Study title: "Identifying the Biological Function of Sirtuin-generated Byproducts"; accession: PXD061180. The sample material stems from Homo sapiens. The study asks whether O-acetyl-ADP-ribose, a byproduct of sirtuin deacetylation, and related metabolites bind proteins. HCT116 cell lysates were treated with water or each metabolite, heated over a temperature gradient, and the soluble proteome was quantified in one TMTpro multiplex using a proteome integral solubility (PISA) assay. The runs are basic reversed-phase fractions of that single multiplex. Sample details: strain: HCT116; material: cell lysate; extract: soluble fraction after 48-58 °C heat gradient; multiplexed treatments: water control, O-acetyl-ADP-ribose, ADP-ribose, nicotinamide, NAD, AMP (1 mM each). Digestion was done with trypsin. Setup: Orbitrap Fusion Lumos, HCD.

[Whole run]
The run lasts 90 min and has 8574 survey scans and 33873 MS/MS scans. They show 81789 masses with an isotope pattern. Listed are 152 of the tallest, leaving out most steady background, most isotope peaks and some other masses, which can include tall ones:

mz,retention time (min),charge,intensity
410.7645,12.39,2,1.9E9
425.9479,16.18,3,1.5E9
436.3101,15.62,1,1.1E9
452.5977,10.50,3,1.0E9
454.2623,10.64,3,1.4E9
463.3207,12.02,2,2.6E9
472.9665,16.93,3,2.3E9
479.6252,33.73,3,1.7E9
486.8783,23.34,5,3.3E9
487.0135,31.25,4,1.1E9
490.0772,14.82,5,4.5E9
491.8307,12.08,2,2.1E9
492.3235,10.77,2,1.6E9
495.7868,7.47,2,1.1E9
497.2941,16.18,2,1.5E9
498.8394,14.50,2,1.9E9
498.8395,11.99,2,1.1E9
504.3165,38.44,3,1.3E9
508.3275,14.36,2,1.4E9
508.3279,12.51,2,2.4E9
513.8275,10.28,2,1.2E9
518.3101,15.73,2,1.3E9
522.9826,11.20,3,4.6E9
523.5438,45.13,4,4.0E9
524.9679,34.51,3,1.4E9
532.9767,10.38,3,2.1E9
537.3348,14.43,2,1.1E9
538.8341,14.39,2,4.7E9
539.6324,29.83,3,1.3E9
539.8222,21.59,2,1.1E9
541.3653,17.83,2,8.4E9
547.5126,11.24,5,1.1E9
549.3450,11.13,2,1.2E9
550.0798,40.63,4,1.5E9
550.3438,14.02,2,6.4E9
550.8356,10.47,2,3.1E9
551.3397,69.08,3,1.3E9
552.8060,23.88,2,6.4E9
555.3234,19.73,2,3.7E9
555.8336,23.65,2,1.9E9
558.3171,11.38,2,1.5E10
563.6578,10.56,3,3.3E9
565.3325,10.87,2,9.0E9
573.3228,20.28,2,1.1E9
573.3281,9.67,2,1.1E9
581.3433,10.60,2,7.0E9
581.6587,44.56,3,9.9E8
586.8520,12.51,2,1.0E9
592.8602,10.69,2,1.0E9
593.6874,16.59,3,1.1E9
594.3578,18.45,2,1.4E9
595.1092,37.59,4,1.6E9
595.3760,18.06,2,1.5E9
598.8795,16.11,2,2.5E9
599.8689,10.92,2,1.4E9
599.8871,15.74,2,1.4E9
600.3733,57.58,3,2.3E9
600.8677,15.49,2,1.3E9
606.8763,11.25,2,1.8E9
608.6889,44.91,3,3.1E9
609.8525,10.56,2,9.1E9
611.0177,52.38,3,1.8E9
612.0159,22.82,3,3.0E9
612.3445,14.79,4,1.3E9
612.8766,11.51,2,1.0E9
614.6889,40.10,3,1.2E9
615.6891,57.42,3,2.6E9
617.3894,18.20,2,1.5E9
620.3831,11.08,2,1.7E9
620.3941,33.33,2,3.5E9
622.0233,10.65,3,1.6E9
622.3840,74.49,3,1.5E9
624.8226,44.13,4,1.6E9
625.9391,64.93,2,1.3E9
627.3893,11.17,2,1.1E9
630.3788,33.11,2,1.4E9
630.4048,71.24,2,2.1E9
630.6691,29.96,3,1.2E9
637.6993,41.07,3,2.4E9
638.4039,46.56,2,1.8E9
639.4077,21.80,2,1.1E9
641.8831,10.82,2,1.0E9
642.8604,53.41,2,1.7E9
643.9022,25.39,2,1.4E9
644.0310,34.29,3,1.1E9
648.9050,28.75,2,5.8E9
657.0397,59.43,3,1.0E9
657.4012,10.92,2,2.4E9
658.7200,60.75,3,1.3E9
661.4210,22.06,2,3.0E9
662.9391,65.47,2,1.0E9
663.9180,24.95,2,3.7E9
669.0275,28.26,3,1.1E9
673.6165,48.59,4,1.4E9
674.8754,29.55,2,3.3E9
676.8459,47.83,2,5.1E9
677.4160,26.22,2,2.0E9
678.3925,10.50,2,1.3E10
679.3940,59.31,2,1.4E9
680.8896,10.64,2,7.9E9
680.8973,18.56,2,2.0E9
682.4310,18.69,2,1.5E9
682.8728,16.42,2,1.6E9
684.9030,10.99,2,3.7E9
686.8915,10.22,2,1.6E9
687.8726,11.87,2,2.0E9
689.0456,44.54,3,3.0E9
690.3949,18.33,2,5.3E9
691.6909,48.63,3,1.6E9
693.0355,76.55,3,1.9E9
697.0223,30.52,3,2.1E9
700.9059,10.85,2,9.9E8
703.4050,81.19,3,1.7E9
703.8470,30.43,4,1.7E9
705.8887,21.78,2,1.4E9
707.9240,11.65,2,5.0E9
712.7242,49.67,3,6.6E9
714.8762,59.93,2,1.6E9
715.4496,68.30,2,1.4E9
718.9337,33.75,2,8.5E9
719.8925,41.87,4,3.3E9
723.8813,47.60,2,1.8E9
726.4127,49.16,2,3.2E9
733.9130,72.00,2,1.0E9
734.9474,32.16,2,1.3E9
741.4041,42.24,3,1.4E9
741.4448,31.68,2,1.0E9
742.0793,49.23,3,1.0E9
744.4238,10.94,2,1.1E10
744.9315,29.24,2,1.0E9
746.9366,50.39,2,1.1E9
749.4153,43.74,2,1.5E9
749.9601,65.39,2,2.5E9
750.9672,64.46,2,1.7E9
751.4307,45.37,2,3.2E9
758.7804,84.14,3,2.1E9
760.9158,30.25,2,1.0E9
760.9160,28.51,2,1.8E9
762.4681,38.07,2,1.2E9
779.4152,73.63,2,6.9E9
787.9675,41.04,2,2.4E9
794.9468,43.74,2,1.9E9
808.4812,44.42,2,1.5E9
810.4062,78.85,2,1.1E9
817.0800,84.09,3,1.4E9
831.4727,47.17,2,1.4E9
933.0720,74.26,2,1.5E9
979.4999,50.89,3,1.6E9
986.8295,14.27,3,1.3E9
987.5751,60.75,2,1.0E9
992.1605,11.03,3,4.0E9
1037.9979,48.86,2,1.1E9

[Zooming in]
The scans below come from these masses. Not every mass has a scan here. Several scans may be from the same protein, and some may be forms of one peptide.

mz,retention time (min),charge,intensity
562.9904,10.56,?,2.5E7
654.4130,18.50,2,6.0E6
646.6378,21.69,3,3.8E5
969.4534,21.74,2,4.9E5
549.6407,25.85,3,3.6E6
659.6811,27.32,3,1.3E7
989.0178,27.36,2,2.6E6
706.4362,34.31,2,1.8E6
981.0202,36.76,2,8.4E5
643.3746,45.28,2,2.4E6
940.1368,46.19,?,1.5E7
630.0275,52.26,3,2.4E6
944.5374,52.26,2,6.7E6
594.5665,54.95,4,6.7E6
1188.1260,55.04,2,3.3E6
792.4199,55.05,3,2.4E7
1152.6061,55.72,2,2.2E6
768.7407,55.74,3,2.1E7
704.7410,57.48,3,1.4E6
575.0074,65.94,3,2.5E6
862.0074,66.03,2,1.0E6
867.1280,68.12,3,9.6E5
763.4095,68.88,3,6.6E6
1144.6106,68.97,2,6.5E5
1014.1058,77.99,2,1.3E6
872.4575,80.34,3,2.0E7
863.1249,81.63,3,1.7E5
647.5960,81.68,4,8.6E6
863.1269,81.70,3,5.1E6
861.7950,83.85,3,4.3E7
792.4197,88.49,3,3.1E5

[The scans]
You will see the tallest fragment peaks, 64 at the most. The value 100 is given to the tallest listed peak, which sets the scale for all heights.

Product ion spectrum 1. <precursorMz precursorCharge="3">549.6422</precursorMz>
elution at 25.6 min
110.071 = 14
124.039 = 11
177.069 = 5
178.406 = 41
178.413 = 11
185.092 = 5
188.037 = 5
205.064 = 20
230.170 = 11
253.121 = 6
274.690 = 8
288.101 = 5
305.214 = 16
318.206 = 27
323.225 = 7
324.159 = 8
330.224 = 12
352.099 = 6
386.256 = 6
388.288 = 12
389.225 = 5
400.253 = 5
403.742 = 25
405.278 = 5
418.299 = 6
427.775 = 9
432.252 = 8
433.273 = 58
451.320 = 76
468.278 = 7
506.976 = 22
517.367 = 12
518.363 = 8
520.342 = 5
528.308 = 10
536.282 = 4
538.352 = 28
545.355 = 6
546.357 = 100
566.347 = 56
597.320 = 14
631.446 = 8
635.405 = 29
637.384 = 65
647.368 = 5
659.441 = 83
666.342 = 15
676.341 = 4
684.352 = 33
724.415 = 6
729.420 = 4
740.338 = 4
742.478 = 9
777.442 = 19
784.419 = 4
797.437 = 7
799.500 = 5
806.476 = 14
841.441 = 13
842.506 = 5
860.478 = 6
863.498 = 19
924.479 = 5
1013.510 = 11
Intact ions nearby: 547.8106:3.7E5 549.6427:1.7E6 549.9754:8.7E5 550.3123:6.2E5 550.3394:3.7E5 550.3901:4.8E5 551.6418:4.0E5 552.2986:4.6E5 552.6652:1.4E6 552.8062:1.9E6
Explained peaks:
mz,ion
451.320,y1 +K(tmtpro)
566.347,y2 +D
637.384,y3 +A
784.419,y4 +M(ox)
841.441,y5 +G
433.273,b1 +(tmtpro)-Q
546.357,b2 +L
659.441,b3 +L
806.476,b4 +M(ox)
863.498,b5 +G
777.442,y5-CH4SO
924.479,y6-CH4SO
742.478,b4-CH4SO
799.500,b5-CH4SO
405.278,a1
518.363,a2
631.446,a3
528.308,precursor-CH4SO^3+
177.069,int M(ox)G-CO
205.064,int M(ox)G
352.099,int M(ox)GM(ox)
305.214,whole tag
Candidate: (tmtpro)-QLLM(ox)GM(ox)ADK(tmtpro) (almost certain, 99%)
Protein: Sorting nexin-30 (SNX30, Q5VWJ9)

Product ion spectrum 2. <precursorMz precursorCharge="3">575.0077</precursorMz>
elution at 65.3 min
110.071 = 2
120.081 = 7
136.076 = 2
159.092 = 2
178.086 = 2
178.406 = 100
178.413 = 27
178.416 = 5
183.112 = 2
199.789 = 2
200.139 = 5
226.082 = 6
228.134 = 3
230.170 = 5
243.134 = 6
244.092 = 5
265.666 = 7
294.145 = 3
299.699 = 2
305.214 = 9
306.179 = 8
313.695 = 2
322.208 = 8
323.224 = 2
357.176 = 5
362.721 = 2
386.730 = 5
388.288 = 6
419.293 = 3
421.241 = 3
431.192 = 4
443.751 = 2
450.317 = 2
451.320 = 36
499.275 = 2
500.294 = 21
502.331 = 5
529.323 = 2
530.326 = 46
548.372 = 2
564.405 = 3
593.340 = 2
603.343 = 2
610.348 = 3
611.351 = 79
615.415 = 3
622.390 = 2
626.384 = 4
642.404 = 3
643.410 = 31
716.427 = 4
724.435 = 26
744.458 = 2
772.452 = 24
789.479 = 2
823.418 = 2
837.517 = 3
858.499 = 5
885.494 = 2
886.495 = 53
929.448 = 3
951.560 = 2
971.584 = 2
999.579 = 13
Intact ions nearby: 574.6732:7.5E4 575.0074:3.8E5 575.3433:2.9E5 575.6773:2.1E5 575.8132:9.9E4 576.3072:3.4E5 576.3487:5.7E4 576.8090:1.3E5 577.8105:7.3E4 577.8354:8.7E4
Explained peaks:
mz,ion
451.320,y1 +K(tmtpro)
611.351,y2 +C(cam)
306.179,y2^2+
724.435,y3 +L
362.721,y3^2+
837.517,y4 +L
951.560,y5 +N
530.326,b2 +(tmtpro)-PQ
643.410,b3 +L
772.452,b4 +E
886.495,b5 +N
999.579,b6 +L
593.340,y2-H2O
626.384,b3-NH3
502.331,a2
615.415,a3
744.458,a4
858.499,a5
971.584,a6
200.139,int NL-CO
226.082,int EN-H2O
228.134,int NL
243.134,int LE
244.092,int EN
357.176,int LEN
305.214,whole tag
Candidate: (tmtpro)-PQLENLLC(cam)K(tmtpro) (almost certain, 99%)
Protein: E3 ubiquitin-protein ligase UBR4 (UBR4, Q5T4S7)

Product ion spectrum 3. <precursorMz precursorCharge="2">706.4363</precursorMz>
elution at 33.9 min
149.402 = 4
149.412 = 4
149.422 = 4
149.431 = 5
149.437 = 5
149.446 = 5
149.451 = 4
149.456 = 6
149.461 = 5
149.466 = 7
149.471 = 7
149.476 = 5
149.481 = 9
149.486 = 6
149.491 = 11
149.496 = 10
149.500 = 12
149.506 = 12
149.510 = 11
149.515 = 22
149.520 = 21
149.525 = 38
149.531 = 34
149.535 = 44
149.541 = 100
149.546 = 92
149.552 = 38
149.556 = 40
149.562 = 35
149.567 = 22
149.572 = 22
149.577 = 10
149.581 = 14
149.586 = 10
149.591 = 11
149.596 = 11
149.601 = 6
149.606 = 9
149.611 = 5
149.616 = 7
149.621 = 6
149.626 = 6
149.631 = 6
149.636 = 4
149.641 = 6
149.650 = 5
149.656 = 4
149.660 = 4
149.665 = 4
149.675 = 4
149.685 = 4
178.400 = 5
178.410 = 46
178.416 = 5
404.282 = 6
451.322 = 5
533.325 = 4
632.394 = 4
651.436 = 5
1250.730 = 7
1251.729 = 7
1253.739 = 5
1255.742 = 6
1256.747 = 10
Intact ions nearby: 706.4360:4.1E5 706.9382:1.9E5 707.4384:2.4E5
Explained peaks:
mz,ion
451.322,y1 +K(tmtpro)
651.436,y3 +SI
404.282,b1 +(tmtpro)-V
533.325,b2 +E
632.394,b3 +V
Candidate: (tmtpro)-VEVESIK(tmtpro) (about even, 55%); else (tmtpro)-VEVESLK(tmtpro) (less likely, 35%)
Protein: E3 ubiquitin-protein ligase UBR4 (UBR4, Q5T4S7) (or a close relative)

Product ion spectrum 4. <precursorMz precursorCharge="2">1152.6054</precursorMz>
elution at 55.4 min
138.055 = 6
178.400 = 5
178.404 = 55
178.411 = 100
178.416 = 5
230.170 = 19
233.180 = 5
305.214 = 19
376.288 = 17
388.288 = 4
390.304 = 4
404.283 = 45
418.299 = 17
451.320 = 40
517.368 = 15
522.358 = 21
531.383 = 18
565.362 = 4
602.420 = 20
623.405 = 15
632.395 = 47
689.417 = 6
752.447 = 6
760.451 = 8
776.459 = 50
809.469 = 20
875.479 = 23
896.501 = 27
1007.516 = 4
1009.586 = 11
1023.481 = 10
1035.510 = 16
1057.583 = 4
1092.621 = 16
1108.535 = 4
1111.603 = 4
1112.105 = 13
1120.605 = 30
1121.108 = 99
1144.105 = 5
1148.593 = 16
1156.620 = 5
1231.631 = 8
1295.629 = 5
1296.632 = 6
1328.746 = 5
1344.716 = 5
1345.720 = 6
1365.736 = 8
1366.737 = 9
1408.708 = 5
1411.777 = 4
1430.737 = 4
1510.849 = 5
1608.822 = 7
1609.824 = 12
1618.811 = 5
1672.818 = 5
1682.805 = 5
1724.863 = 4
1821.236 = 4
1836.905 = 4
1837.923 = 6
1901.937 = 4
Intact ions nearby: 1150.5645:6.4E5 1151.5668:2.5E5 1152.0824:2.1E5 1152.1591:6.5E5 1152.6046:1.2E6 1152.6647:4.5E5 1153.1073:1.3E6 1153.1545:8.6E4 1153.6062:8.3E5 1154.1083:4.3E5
Explained peaks:
mz,ion
451.320,y1 +K(tmtpro)
522.358,y2 +A
623.405,y3 +T
752.447,y4 +E
809.469,y5 +G
896.501,y6 +S
1009.586,y7 +L
1156.620,y8 +M(ox)
1672.818,y13
404.283,b1 +(tmtpro)-V
517.368,b2 +L
632.395,b3 +D
689.417,b4 +G
760.451,b5 +A
875.479,b6 +D
1035.510,b7 +C(cam)
1148.593,b8 +I
1295.629,b9 +M(ox)
1408.708,b10 +L
1092.621,y8-CH4SO
1365.736,y10-CH4SO
1608.822,y13-CH4SO
1231.631,b9-CH4SO
1344.716,b10-CH4SO
376.288,a1
1007.516,a7
1120.605,a8
1144.105,precursor-NH3^2+
305.214,whole tag
1296.632,b9 13C
1345.720,b10-CH4SO 13C
1366.737,y10-CH4SO 13C
1609.824,y13-CH4SO 13C
Candidate: (tmtpro)-VLDGADC(cam)IM(ox)LSGETAK(tmtpro) (almost certain, 99%)
Protein: Pyruvate kinase PKM (PKM, P14618) (or a close relative)

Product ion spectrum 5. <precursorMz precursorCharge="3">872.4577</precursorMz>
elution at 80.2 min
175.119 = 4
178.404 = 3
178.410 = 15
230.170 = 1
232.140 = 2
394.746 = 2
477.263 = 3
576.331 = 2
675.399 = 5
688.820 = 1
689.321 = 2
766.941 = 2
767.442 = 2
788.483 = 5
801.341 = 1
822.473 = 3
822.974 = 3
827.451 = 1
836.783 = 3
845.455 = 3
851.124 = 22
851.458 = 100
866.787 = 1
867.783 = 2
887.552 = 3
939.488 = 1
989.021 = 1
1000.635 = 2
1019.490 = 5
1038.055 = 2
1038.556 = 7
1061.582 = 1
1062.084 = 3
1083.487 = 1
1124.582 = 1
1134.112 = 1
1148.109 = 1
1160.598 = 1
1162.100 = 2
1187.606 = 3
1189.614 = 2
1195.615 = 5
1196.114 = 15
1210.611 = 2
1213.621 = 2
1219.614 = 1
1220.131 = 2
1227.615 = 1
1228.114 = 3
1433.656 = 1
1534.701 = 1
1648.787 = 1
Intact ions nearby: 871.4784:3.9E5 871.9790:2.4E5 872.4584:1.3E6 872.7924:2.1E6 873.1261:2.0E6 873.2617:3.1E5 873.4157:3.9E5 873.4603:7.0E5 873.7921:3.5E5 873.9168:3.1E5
Explained peaks:
mz,ion
175.119,y1 +R
1083.487,y10
477.263,b2 +(tmtpro)-GD
576.331,b3 +V
675.399,b4 +V
788.483,b5 +I
887.552,b6 +V
1000.635,b7 +L
766.941,b11^2+
1019.490,y10-CH4SO
851.124,precursor-CH4SO^3+
866.787,precursor-NH3^3+
767.442,b11^2+ 13C
Candidate: (tmtpro)-GDVVIVLTGW(diox)RPGSGFTNTM(ox)R (less likely, 30%); else (tmtpro)-GDVVIVLTGW(diox)RP(ox)GSGFTNTMR (less likely, 10%)
Protein: Pyruvate kinase PKM (PKM, P14618), if the peptide is right

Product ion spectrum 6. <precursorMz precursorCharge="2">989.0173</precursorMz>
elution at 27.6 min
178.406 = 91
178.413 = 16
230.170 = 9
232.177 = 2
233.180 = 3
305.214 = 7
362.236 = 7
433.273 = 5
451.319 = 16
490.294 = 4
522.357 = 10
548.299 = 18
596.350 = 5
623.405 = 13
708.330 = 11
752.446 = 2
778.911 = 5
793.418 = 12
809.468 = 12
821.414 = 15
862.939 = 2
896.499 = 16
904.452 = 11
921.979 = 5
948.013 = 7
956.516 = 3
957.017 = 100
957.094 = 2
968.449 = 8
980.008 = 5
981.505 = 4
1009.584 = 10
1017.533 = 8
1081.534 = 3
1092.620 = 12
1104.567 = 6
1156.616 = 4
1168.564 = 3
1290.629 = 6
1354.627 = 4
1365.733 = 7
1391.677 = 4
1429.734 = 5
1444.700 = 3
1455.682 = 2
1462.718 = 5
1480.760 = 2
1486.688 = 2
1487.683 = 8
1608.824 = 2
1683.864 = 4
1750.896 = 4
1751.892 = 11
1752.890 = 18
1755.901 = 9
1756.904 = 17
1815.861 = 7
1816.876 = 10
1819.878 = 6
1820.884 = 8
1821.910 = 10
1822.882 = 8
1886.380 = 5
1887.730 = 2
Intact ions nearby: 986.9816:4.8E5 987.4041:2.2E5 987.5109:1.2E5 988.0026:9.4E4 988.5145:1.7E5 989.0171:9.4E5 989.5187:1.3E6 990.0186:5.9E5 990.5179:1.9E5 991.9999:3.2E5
Against scan 4, this peptide measures about 327.18 Da lighter. Recurring here: scan 4's y1, y2, y3, y4, y5, y6, y7 and y8. Shifted by that mass: scan 4's b4 to 362.236 (b1 here), b5 to 433.273 (b2 here), b6 to 548.299 (b3 here), b7 to 708.330 (b4 here), b8 to 821.414 (b5 here).
Explained peaks:
mz,ion
451.319,y1 +K(tmtpro)
522.357,y2 +A
623.405,y3 +T
752.446,y4 +E
809.468,y5 +G
896.499,y6 +S
1009.584,y7 +L
1156.616,y8 +M(ox)
1429.734,y10 +C(cam)I
362.236,b1 +(tmtpro)-G
433.273,b2 +A
548.299,b3 +D
708.330,b4 +C(cam)
821.414,b5 +I
968.449,b6 +M(ox)
1081.534,b7 +L
1168.564,b8 +S
1354.627,b10 +GE
1455.682,b11 +T
1092.620,y8-CH4SO
1365.733,y10-CH4SO
1480.760,y11-CH4SO
904.452,b6-CH4SO
1017.533,b7-CH4SO
1104.567,b8-CH4SO
1290.629,b10-CH4SO
1391.677,b11-CH4SO
1462.718,b12-CH4SO
793.418,a5
957.017,precursor-CH4SO^2+
980.008,precursor-H2O^2+
305.214,whole tag
Candidate: (tmtpro)-GADC(cam)IM(ox)LSGETAK(tmtpro) (almost certain, 99%)
Protein: Pyruvate kinase PKM (PKM, P14618) (or a close relative)

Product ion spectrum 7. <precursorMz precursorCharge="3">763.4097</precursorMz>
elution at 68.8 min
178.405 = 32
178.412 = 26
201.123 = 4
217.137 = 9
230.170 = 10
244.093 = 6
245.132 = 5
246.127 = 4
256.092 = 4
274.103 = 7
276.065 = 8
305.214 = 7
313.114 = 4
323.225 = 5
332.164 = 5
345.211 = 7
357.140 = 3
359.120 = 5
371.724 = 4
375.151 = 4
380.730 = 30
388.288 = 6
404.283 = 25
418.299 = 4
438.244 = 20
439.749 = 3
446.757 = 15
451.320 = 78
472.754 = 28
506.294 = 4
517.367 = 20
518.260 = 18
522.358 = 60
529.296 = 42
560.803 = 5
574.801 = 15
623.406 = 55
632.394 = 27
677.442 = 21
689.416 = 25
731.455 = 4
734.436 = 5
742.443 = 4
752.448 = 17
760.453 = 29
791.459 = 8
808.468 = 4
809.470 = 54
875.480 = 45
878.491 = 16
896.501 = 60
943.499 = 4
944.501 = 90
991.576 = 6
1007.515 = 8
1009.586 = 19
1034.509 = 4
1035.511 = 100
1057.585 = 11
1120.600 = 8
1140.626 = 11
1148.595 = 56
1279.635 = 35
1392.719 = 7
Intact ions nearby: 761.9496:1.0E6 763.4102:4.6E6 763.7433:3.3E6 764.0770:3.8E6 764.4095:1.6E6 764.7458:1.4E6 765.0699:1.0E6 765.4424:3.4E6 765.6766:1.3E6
Relative to scan 4, this peptide measures about 15.99 Da lighter. Recurring here: that scan's b8, y1, y2, y3, y4, y5, y6 and y7. Shifted by that mass: that scan's b9 to 1279.635, b10 to 1392.719, y8 to 1140.626.
Explained peaks:
mz,ion
451.320,y1 +K(tmtpro)
522.358,y2 +A
623.406,y3 +T
752.448,y4 +E
809.470,y5 +G
896.501,y6 +S
1009.586,y7 +L
1140.626,y8 +M
404.283,b1 +(tmtpro)-V
517.367,b2 +L
632.394,b3 +D
689.416,b4 +G
760.453,b5 +A
875.480,b6 +D
1035.511,b7 +C(cam)
1148.595,b8 +I
1279.635,b9 +M
1392.719,b10 +L
734.436,y4-H2O
791.459,y5-H2O
878.491,y6-H2O
439.749,y6-H2O^2+
991.576,y7-H2O
742.443,b5-H2O
1007.515,a7
1120.600,a8
201.123,int LS
217.137,int IM-CO
244.093,int DGA
245.132,int IM
256.092,int SGE-H2O
274.103,int SGE
276.065,int DC(cam)
332.164,int MLS
359.120,int DGAD
375.151,int SGET
305.214,whole tag
Candidate: (tmtpro)-VLDGADC(cam)IMLSGETAK(tmtpro) (almost certain, 99%)
Protein: Pyruvate kinase PKM (PKM, P14618) (or a close relative)

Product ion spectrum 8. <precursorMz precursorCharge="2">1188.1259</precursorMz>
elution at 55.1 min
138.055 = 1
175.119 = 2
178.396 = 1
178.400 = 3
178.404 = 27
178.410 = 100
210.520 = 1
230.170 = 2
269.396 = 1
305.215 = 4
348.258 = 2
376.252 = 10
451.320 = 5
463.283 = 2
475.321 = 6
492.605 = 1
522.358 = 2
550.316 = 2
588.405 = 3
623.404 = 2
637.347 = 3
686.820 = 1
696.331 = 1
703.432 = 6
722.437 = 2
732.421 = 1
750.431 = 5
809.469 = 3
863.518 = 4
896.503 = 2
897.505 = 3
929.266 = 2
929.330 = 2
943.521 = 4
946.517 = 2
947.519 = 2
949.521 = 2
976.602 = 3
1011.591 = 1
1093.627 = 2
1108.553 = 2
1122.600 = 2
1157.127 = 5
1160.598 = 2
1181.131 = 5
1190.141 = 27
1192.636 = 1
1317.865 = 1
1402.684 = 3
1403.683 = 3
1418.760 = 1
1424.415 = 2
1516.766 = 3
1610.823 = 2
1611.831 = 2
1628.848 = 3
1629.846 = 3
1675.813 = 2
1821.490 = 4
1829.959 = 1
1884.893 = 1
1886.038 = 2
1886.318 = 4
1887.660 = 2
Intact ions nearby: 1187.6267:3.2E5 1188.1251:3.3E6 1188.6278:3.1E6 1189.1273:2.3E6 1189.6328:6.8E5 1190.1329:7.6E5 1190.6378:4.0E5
Relative to scan 4, the neutral mass is about 71.04 Da heavier. The peaks in common include scan 4's y1, y2, y3, y5 and y6. Shifted by that mass: scan 4's b1 to 475.321 (b2 here), b2 to 588.405 (b3 here), b3 to 703.432 (b4 here), b6 to 946.517 (b7 here).
Explained peaks:
mz,ion
451.320,y1 +K(tmtpro)
522.358,y2 +A
623.404,y3 +T
809.469,y5 +GE
896.503,y6 +S
376.252,b1 +(tmtpro)-A
475.321,b2 +V
588.405,b3 +L
703.432,b4 +D
946.517,b7 +GAD
348.258,a1
305.215,whole tag
947.519,b7 13C
Candidate: (tmtpro)-AVLDGADC(cam)IM(ox)LSGETAK(tmtpro) (highly likely, 90%)
Protein: Pyruvate kinase PKM (PKM, P14618) (or a close relative)

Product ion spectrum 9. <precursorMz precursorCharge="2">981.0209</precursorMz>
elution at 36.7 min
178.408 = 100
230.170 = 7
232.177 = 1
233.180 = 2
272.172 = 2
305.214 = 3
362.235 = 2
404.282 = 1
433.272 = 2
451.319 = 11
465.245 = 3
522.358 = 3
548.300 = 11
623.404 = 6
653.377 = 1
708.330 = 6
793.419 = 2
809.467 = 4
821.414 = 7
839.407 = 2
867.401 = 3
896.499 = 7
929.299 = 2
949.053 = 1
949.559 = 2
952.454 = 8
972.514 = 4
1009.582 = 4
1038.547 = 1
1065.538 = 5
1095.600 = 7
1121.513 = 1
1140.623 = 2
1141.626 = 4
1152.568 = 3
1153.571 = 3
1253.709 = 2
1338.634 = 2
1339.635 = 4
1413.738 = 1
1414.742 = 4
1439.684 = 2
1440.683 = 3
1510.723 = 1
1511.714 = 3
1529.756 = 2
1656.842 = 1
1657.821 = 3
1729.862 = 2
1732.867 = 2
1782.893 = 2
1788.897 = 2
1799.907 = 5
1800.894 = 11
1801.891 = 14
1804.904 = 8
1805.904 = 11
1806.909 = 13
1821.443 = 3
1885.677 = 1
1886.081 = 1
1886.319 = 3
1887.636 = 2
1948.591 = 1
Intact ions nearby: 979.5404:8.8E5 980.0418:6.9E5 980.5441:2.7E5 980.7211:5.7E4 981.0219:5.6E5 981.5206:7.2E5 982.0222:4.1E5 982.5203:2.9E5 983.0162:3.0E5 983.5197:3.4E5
Compared with scan 6, this peptide measures about 15.99 Da lighter. The peaks in common include scan 6's b4, b5, y1, y2, y3, y5, y6 and y7. Moved by the same mass: that scan's b6 to 952.454, b7 to 1065.538, b8 to 1152.568, b10 to 1338.634, b11 to 1439.684.
Explained peaks:
mz,ion
451.319,y1 +K(tmtpro)
522.358,y2 +A
623.404,y3 +T
809.467,y5 +GE
896.499,y6 +S
1009.582,y7 +L
1140.623,y8 +M
1253.709,y9 +I
1413.738,y10 +C(cam)
362.235,b1 +(tmtpro)-G
433.272,b2 +A
548.300,b3 +D
708.330,b4 +C(cam)
821.414,b5 +I
952.454,b6 +M
1065.538,b7 +L
1152.568,b8 +S
1338.634,b10 +GE
1439.684,b11 +T
1510.723,b12 +A
793.419,a5
972.514,precursor-NH3^2+
305.214,whole tag
1153.571,b8 13C
Candidate: (tmtpro)-GADC(cam)IMLSGETAK(tmtpro) (almost certain, 99%)
Protein: Pyruvate kinase PKM (PKM, P14618) (or a close relative)

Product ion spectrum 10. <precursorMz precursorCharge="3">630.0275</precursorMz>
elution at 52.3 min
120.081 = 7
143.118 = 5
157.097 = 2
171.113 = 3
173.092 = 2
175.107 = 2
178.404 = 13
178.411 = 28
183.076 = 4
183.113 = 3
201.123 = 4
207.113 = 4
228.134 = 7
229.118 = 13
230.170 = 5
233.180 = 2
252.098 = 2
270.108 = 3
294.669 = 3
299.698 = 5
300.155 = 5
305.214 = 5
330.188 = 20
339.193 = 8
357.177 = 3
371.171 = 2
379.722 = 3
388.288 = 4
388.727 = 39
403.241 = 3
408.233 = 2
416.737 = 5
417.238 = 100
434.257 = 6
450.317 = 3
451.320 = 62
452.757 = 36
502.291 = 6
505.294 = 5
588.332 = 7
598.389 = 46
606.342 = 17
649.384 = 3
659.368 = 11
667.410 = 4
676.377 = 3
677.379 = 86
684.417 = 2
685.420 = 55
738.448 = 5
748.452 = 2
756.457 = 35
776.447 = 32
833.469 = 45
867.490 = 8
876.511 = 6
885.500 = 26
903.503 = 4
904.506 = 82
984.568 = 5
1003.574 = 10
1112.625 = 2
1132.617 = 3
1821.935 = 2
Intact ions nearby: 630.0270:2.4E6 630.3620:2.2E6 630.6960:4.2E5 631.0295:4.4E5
Explained peaks:
mz,ion
451.320,y1 +K(tmtpro)
598.389,y2 +F
299.698,y2^2+
685.420,y3 +S
756.457,y4 +A
885.500,y5 +E
984.568,y6 +V
1112.625,y8 +GA
434.257,b1 +(tmtpro)-E
505.294,b2 +A
606.342,b3 +T
677.379,b4 +A
776.447,b5 +V
833.469,b6 +G
904.506,b7 +A
1003.574,b8 +V
1132.617,b9 +E
667.410,y3-H2O
738.448,y4-H2O
867.490,y5-H2O
588.332,b3-H2O
659.368,b4-H2O
649.384,a4
748.452,a5
876.511,a7
143.118,int AV-CO
157.097,int VG
171.113,int AV
173.092,int AT
201.123,int VE-CO
228.134,int AVG
229.118,int VE
300.155,int AVE
357.177,int GAVE
120.081,immonium F
305.214,whole tag
Candidate: (tmtpro)-EATAVGAVEASFK(tmtpro) (almost certain, 99%)
Protein: Pyruvate kinase PKM (PKM, P14618)

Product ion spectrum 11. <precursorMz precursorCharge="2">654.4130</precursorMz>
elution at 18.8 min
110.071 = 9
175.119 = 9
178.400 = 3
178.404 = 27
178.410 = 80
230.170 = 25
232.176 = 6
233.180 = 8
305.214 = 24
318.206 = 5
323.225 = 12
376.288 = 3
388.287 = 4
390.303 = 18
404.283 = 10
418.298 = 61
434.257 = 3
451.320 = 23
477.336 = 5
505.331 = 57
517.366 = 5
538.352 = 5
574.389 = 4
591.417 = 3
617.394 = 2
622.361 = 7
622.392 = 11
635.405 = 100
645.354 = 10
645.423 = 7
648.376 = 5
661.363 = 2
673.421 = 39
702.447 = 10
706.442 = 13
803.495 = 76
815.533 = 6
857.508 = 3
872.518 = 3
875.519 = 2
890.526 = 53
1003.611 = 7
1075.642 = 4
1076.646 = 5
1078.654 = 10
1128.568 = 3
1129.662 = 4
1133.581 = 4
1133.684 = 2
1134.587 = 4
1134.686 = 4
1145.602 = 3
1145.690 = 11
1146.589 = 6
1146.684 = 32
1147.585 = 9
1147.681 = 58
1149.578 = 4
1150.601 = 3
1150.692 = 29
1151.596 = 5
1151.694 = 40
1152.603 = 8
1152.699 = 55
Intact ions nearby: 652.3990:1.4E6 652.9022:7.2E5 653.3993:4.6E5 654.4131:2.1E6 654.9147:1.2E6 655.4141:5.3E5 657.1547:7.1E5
Explained peaks:
mz,ion
451.320,y1 +K(tmtpro)
538.352,y2 +S
635.405,y3 +P
706.442,y4 +A
803.495,y5 +P
890.526,y6 +S
418.298,b1 +(tmtpro)-L
505.331,b2 +S
673.421,b4 +PA
857.508,b6 +PS
617.394,y3-H2O
872.518,y6-H2O
390.303,a1
477.336,a2
574.389,a3
645.423,a4
305.214,whole tag
Candidate: (tmtpro)-LSPAPSK(tmtpro) (almost certain, 99%)
Protein: Nuclear factor NF-kappa-B p105 subunit (NFKB1, P19838)

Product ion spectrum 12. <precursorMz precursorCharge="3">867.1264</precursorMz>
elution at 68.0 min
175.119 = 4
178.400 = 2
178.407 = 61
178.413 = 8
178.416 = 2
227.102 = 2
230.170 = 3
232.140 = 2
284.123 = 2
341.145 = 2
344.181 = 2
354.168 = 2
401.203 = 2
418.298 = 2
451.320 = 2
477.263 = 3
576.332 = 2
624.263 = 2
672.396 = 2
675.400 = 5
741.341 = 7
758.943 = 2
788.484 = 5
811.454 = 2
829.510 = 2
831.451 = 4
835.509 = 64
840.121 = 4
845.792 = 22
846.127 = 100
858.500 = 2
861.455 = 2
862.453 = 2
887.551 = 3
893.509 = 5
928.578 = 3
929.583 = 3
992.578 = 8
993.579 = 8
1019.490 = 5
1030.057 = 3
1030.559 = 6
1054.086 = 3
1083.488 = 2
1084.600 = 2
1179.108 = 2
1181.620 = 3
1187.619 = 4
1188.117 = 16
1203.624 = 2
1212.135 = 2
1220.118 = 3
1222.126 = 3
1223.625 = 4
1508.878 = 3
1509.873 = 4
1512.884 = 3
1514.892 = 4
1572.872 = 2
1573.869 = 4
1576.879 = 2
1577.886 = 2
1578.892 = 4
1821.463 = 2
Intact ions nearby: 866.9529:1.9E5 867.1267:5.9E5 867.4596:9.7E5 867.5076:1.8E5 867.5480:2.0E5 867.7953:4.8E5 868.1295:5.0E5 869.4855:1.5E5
Explained peaks:
mz,ion
175.119,y1 +R
1083.488,y10
477.263,b2 +(tmtpro)-GD
576.332,b3 +V
675.400,b4 +V
788.484,b5 +I
887.551,b6 +V
758.943,b11^2+
1019.490,y10-CH4SO
845.792,precursor-CH4SO^3+
861.455,precursor-NH3^3+
Candidate: (tmtpro)-GDVVIVLTGW(ox)RPGSGFTNTM(ox)R (less likely, 30%); else (tmtpro)-GDVVIVLTGW(ox)RP(ox)GSGFTNTMR (less likely, 5%)
Protein: Pyruvate kinase PKM (PKM, P14618), if the peptide is right

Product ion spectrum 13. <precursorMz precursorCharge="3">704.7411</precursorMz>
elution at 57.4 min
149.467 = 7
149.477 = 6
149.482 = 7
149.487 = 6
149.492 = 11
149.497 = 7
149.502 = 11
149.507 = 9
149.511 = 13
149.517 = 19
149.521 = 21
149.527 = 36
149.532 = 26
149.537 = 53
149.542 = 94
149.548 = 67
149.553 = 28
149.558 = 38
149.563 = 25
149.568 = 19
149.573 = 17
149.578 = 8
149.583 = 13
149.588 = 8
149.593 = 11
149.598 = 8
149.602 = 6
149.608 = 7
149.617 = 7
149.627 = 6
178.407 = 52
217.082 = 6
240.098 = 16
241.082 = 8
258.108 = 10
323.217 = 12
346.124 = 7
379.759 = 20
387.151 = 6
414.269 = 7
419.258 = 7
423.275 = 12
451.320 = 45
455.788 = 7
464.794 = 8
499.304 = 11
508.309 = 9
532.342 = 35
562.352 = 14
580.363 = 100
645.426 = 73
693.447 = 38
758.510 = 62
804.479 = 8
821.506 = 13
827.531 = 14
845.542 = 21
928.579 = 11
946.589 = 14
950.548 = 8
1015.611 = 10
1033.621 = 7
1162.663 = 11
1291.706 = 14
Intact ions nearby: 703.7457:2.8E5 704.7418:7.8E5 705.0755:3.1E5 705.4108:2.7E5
Explained peaks:
mz,ion
451.320,y1 +K(tmtpro)
580.363,y2 +E
693.447,y3 +I
821.506,y4 +Q
950.548,y5 +E
419.258,b1 +(tmtpro)-N
532.342,b2 +L
645.426,b3 +L
758.510,b4 +L
845.542,b5 +S
946.589,b6 +T
1033.621,b7 +S
1162.663,b8 +E
1291.706,b9 +E
562.352,y2-H2O
804.479,y4-NH3
827.531,b5-H2O
928.579,b6-H2O
1015.611,b7-H2O
346.124,int SEE
387.151,int EEQ
Candidate: (tmtpro)-NLLLSTSEEQIEK(tmtpro) (almost certain, 99%)
Protein: Interferon alpha/beta receptor 1 (IFNAR1, P17181)

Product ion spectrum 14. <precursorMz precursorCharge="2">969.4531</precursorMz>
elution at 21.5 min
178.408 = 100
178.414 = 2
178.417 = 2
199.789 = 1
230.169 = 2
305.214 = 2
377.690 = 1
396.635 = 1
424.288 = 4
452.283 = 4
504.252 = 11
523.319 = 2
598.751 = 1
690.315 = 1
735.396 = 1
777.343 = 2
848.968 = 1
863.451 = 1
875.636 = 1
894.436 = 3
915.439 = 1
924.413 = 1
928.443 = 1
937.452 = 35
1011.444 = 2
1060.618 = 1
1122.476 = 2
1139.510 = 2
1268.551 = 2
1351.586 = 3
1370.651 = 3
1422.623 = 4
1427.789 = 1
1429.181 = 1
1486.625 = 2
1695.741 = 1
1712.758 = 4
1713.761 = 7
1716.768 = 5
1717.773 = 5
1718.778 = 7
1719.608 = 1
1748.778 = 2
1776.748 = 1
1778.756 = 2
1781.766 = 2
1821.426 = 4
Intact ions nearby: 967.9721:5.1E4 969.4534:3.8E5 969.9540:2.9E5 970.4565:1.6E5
Explained peaks:
mz,ion
504.252,y6
690.315,y8 +AD
777.343,y9 +S
924.413,y10 +F
1011.444,y11 +S
1139.510,y12 +Q
1268.551,y13 +E
1486.625,y15 +AM(ox)
452.283,b1 +(tmtpro)-F
523.319,b2 +A
1122.476,y12-NH3
1351.586,y14-CH4SO
1422.623,y15-CH4SO
735.396,b4-CH4SO
863.451,b5-CH4SO
1370.651,b10-CH4SO
424.288,a1
937.452,precursor-CH4SO^2+
305.214,whole tag
Candidate: (tmtpro)-FAM(ox)EQSFSADTGGGGR (highly likely, 90%)
Protein: E3 ubiquitin-protein ligase UBR4 (UBR4, Q5T4S7)

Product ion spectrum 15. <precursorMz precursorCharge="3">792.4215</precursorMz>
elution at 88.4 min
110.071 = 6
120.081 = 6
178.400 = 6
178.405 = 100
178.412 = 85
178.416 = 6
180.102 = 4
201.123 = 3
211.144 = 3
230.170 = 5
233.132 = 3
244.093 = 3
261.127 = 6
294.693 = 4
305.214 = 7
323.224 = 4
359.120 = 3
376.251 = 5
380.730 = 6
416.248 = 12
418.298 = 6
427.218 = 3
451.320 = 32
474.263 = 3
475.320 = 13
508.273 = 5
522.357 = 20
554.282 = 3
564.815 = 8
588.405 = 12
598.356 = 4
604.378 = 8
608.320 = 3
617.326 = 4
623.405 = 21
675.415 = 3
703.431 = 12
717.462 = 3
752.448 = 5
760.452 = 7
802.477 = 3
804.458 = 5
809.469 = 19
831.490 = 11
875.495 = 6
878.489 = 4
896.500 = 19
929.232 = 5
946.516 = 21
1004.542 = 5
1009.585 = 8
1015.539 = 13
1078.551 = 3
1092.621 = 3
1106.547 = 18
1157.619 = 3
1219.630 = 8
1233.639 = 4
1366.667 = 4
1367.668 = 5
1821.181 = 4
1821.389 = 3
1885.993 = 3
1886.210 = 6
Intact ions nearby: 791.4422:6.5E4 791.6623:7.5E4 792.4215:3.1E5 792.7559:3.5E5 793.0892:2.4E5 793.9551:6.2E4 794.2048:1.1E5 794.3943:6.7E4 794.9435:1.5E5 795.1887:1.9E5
The same neutral mass as scan 8, in a different charge state, but 33 min later. Shared peaks include that scan's b3, b4, b7, y1, y2, y3, y5 and y6.
Explained peaks:
mz,ion
451.320,y1 +K(tmtpro)
522.357,y2 +A
623.405,y3 +T
752.448,y4 +E
809.469,y5 +G
896.500,y6 +S
1009.585,y7 +L
376.251,b1 +(tmtpro)-A
475.320,b2 +V
588.405,b3 +L
703.431,b4 +D
760.452,b5 +G
831.490,b6 +A
946.516,b7 +D
1106.547,b8 +C(cam)
1219.630,b9 +I
1366.667,b10 +M(ox)
878.489,y6-H2O
1092.621,y8-CH4SO
1078.551,a8
244.093,int DGA
359.120,int DGAD
305.214,whole tag
1367.668,b10 13C
Candidate: (tmtpro)-AVLDGADC(cam)IM(ox)LSGETAK(tmtpro) (almost certain, 99%)
Protein: Pyruvate kinase PKM (PKM, P14618) (or a close relative)

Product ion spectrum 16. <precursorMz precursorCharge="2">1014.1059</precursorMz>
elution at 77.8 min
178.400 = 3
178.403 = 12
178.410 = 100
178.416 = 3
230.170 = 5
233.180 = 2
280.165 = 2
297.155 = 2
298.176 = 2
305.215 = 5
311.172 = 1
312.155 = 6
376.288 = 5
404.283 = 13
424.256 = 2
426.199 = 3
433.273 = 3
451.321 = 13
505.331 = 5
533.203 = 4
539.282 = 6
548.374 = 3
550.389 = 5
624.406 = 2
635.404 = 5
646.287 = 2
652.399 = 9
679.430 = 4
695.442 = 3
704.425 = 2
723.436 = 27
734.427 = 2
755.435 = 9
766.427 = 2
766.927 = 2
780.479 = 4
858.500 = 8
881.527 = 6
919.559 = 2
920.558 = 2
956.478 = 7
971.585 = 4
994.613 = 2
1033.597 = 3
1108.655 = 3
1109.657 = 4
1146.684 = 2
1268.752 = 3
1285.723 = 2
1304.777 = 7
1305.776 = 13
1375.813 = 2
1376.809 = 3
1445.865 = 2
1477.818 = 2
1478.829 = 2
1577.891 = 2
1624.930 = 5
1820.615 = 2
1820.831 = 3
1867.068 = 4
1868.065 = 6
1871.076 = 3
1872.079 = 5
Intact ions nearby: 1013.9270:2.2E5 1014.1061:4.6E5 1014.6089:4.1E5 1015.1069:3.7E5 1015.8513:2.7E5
Explained peaks:
mz,ion
451.321,y1 +K(tmtpro)
550.389,y2 +V
679.430,y3 +E
780.479,y4 +T
881.527,y5 +T
994.613,y6 +I
1108.655,y7 +N
1304.777,y9 +PV
1375.813,y10 +A
404.283,b1 +(tmtpro)-V
505.331,b2 +T
652.399,b3 +F
723.436,b4 +A
919.559,b6 +PV
1033.597,b7 +N
1146.684,b8 +I
1477.818,b11 +TTE
376.288,a1
624.406,a3
695.442,a4
311.172,int PVN
424.256,int PVNI
305.215,whole tag
920.558,b6 13C
1109.657,y7 13C
1478.829,b11 13C
Candidate: (tmtpro)-VTFAPVNITTEVK(tmtpro) (almost certain, 99%)
Protein: Elongation factor 1-alpha 2 (EEF1A2, Q05639)

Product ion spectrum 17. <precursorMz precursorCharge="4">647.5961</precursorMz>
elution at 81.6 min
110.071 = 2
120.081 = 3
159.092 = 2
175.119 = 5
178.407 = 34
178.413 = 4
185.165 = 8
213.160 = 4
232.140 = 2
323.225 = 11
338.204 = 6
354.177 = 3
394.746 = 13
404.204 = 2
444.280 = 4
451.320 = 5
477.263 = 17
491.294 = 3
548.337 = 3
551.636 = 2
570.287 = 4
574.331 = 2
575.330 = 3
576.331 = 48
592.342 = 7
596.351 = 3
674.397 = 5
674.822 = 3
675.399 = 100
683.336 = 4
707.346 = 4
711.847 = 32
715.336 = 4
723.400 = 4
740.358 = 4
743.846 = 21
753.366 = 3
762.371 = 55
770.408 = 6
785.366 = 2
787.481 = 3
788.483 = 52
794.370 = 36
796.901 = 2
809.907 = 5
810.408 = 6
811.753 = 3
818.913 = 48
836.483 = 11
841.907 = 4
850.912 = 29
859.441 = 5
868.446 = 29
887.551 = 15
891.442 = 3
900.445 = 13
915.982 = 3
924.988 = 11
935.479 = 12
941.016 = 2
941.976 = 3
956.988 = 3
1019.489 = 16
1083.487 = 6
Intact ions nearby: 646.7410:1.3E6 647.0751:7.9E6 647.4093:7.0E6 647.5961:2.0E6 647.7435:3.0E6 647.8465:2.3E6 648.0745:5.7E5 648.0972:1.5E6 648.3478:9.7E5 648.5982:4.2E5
Explained peaks:
mz,ion
175.119,y1 +R
785.366,y6
1083.487,y10
715.336,y12^2+ +W(kyn)R
743.846,y13^2+ +G
794.370,y14^2+ +T
850.912,y15^2+ +L
900.445,y16^2+ +V
956.988,y17^2+ +I
477.263,b2 +(tmtpro)-GD
576.331,b3 +V
675.399,b4 +V
788.483,b5 +I
887.551,b6 +V
1019.489,y10-CH4SO
683.336,y12-CH4SO^2+
711.847,y13-CH4SO^2+
762.371,y14-CH4SO^2+
818.913,y15-CH4SO^2+
841.907,y15-H2O^2+
868.446,y16-CH4SO^2+
891.442,y16-H2O^2+
924.988,y17-CH4SO^2+
548.337,a3
185.165,int VI-CO
213.160,int VI
404.204,int GW(kyn)R
120.081,immonium F
159.092,immonium W
Candidate: (tmtpro)-GDVVIVLTGW(kyn)RPGSGFTNTM(ox)R (highly likely, 85%)
Protein: Pyruvate kinase PKM (PKM, P14618)

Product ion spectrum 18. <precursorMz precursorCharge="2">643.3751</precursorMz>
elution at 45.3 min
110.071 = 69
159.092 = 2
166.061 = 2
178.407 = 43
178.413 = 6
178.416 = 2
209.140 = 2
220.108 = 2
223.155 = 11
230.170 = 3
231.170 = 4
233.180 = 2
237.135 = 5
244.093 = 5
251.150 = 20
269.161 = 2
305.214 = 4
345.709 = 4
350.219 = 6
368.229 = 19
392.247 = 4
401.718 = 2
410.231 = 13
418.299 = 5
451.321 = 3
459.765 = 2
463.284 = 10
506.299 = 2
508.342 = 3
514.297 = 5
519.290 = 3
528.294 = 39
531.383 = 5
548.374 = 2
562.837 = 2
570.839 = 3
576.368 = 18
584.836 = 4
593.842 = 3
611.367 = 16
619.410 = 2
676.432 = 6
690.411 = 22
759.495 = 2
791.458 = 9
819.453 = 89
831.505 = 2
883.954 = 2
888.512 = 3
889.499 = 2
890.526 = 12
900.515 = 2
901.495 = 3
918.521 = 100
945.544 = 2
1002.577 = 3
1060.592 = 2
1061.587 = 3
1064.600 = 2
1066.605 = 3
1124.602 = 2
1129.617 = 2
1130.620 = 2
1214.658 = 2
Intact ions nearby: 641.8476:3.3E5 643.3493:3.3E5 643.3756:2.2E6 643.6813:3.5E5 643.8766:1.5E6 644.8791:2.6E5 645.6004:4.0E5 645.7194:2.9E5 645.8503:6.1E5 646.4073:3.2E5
Explained peaks:
mz,ion
231.170,y2 +LV
368.229,y3 +H
392.247,b1 +(tmtpro)-S
463.284,b2 +A
576.368,b3 +L
690.411,b4 +N
819.453,b5 +E
918.521,b6 +V
528.294,b7^2+ +H
584.836,b8^2+ +L
350.219,y3-H2O
900.515,b6-H2O
901.495,b6-NH3
519.290,b7-H2O^2+
548.374,a3
791.458,a5
890.526,a6
209.140,int VH-CO
223.155,int HL-CO
237.135,int VH
244.093,int NE
251.150,int HL
110.071,immonium H
305.214,whole tag
Candidate: (tmtpro)-SALNEVHLV (almost certain, 99%)
Protein: E3 ubiquitin-protein ligase UBR4 (UBR4, Q5T4S7)

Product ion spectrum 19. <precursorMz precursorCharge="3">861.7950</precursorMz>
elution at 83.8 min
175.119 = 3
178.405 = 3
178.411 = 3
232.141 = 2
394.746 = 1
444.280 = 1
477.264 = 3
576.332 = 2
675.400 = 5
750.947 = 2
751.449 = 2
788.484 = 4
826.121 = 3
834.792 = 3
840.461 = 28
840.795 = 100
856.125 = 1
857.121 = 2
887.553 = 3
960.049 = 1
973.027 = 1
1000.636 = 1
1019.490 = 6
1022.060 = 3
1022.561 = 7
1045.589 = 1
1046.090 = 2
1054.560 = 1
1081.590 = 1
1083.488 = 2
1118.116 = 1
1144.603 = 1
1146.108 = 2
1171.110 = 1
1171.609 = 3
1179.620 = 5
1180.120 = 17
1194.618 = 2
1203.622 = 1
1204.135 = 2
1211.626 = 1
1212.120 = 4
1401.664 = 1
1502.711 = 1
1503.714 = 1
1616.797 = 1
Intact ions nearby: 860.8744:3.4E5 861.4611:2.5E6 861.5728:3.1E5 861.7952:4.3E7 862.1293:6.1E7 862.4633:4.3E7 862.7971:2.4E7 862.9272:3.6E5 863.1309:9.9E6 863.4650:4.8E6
Compared with scan 17, the neutral mass is about 3.99 Da lighter. Recurring here: scan 17's b2, b3, b4, b5, b6, y1 and y10.
Explained peaks:
mz,ion
175.119,y1 +R
1083.488,y10
477.264,b2 +(tmtpro)-GD
576.332,b3 +V
675.400,b4 +V
788.484,b5 +I
887.553,b6 +V
1000.636,b7 +L
750.947,b11^2+
1019.490,y10-CH4SO
840.461,precursor-CH4SO^3+
856.125,precursor-NH3^3+
751.449,b11^2+ 13C
Candidate: (tmtpro)-GDVVIVLTGWRPGSGFTNTM(ox)R (highly likely, 90%)
Protein: Pyruvate kinase PKM (PKM, P14618)

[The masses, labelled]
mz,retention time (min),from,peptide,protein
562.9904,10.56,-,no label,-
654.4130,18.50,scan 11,(tmtpro)-LSPAPSK(tmtpro),NFKB1
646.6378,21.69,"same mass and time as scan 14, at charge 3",(tmtpro)-FAM(ox)EQSFSADTGGGGR,UBR4
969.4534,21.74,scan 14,(tmtpro)-FAM(ox)EQSFSADTGGGGR,UBR4
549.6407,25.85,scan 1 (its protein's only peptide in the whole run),(tmtpro)-QLLM(ox)GM(ox)ADK(tmtpro),SNX30 (rests on one peptide)
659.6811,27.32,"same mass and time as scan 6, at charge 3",(tmtpro)-GADC(cam)IM(ox)LSGETAK(tmtpro),PKM (or a close relative)
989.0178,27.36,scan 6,(tmtpro)-GADC(cam)IM(ox)LSGETAK(tmtpro),PKM (or a close relative)
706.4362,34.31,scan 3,(tmtpro)-VEVESIK(tmtpro) (I or L uncertain),UBR4 (or a close relative)
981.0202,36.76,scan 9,(tmtpro)-GADC(cam)IMLSGETAK(tmtpro),PKM (or a close relative)
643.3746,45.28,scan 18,(tmtpro)-SALNEVHLV,UBR4
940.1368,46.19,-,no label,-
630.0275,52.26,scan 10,(tmtpro)-EATAVGAVEASFK(tmtpro),PKM
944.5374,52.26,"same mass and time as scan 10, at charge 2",(tmtpro)-EATAVGAVEASFK(tmtpro),PKM
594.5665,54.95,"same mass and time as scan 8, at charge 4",(tmtpro)-AVLDGADC(cam)IM(ox)LSGETAK(tmtpro),PKM (or a close relative)
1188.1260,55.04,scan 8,(tmtpro)-AVLDGADC(cam)IM(ox)LSGETAK(tmtpro),PKM (or a close relative)
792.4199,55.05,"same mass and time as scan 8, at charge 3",(tmtpro)-AVLDGADC(cam)IM(ox)LSGETAK(tmtpro),PKM (or a close relative)
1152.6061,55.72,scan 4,(tmtpro)-VLDGADC(cam)IM(ox)LSGETAK(tmtpro),PKM (or a close relative)
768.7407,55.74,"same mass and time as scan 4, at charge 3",(tmtpro)-VLDGADC(cam)IM(ox)LSGETAK(tmtpro),PKM (or a close relative)
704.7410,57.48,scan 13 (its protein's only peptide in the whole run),(tmtpro)-NLLLSTSEEQIEK(tmtpro),IFNAR1 (rests on one peptide)
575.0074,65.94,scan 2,(tmtpro)-PQLENLLC(cam)K(tmtpro),UBR4
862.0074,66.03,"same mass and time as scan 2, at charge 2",(tmtpro)-PQLENLLC(cam)K(tmtpro),UBR4
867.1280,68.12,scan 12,(tmtpro)-GDVVIVLTGW(ox)RPGSGFTNTM(ox)R (only a guess),"PKM, if the peptide is right"
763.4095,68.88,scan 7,(tmtpro)-VLDGADC(cam)IMLSGETAK(tmtpro),PKM (or a close relative)
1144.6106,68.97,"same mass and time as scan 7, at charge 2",(tmtpro)-VLDGADC(cam)IMLSGETAK(tmtpro),PKM (or a close relative)
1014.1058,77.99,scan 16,(tmtpro)-VTFAPVNITTEVK(tmtpro),EEF1A2
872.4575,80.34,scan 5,(tmtpro)-GDVVIVLTGW(diox)RPGSGFTNTM(ox)R (only a guess),"PKM, if the peptide is right"
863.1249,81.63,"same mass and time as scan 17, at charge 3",(tmtpro)-GDVVIVLTGW(kyn)RPGSGFTNTM(ox)R,PKM
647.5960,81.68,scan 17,(tmtpro)-GDVVIVLTGW(kyn)RPGSGFTNTM(ox)R,PKM
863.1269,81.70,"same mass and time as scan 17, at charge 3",(tmtpro)-GDVVIVLTGW(kyn)RPGSGFTNTM(ox)R,PKM
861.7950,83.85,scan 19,(tmtpro)-GDVVIVLTGWRPGSGFTNTM(ox)R,PKM
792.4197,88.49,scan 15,(tmtpro)-AVLDGADC(cam)IM(ox)LSGETAK(tmtpro),PKM (or a close relative)

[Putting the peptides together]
- Scans 2, 3, 14 and 18: 4 peptides of E3 ubiquitin-protein ligase UBR4 (UBR4, Q5T4S7). These scans cover residues 3046-3054, 3758-3766, 4249-4255 and 4968-4983 of its 5183 residues. 1 of the peptides could also come from a close relative.
- Scans 4, 6, 7, 8, 9, 10, 15, 17 and 19: 5 peptides of Pyruvate kinase PKM (PKM, P14618). These scans cover residues 351-367, 410-422 and 506-526 of its 531 residues. 3 of the peptides could also come from a close relative. Scans 5 and 12 may belong here too.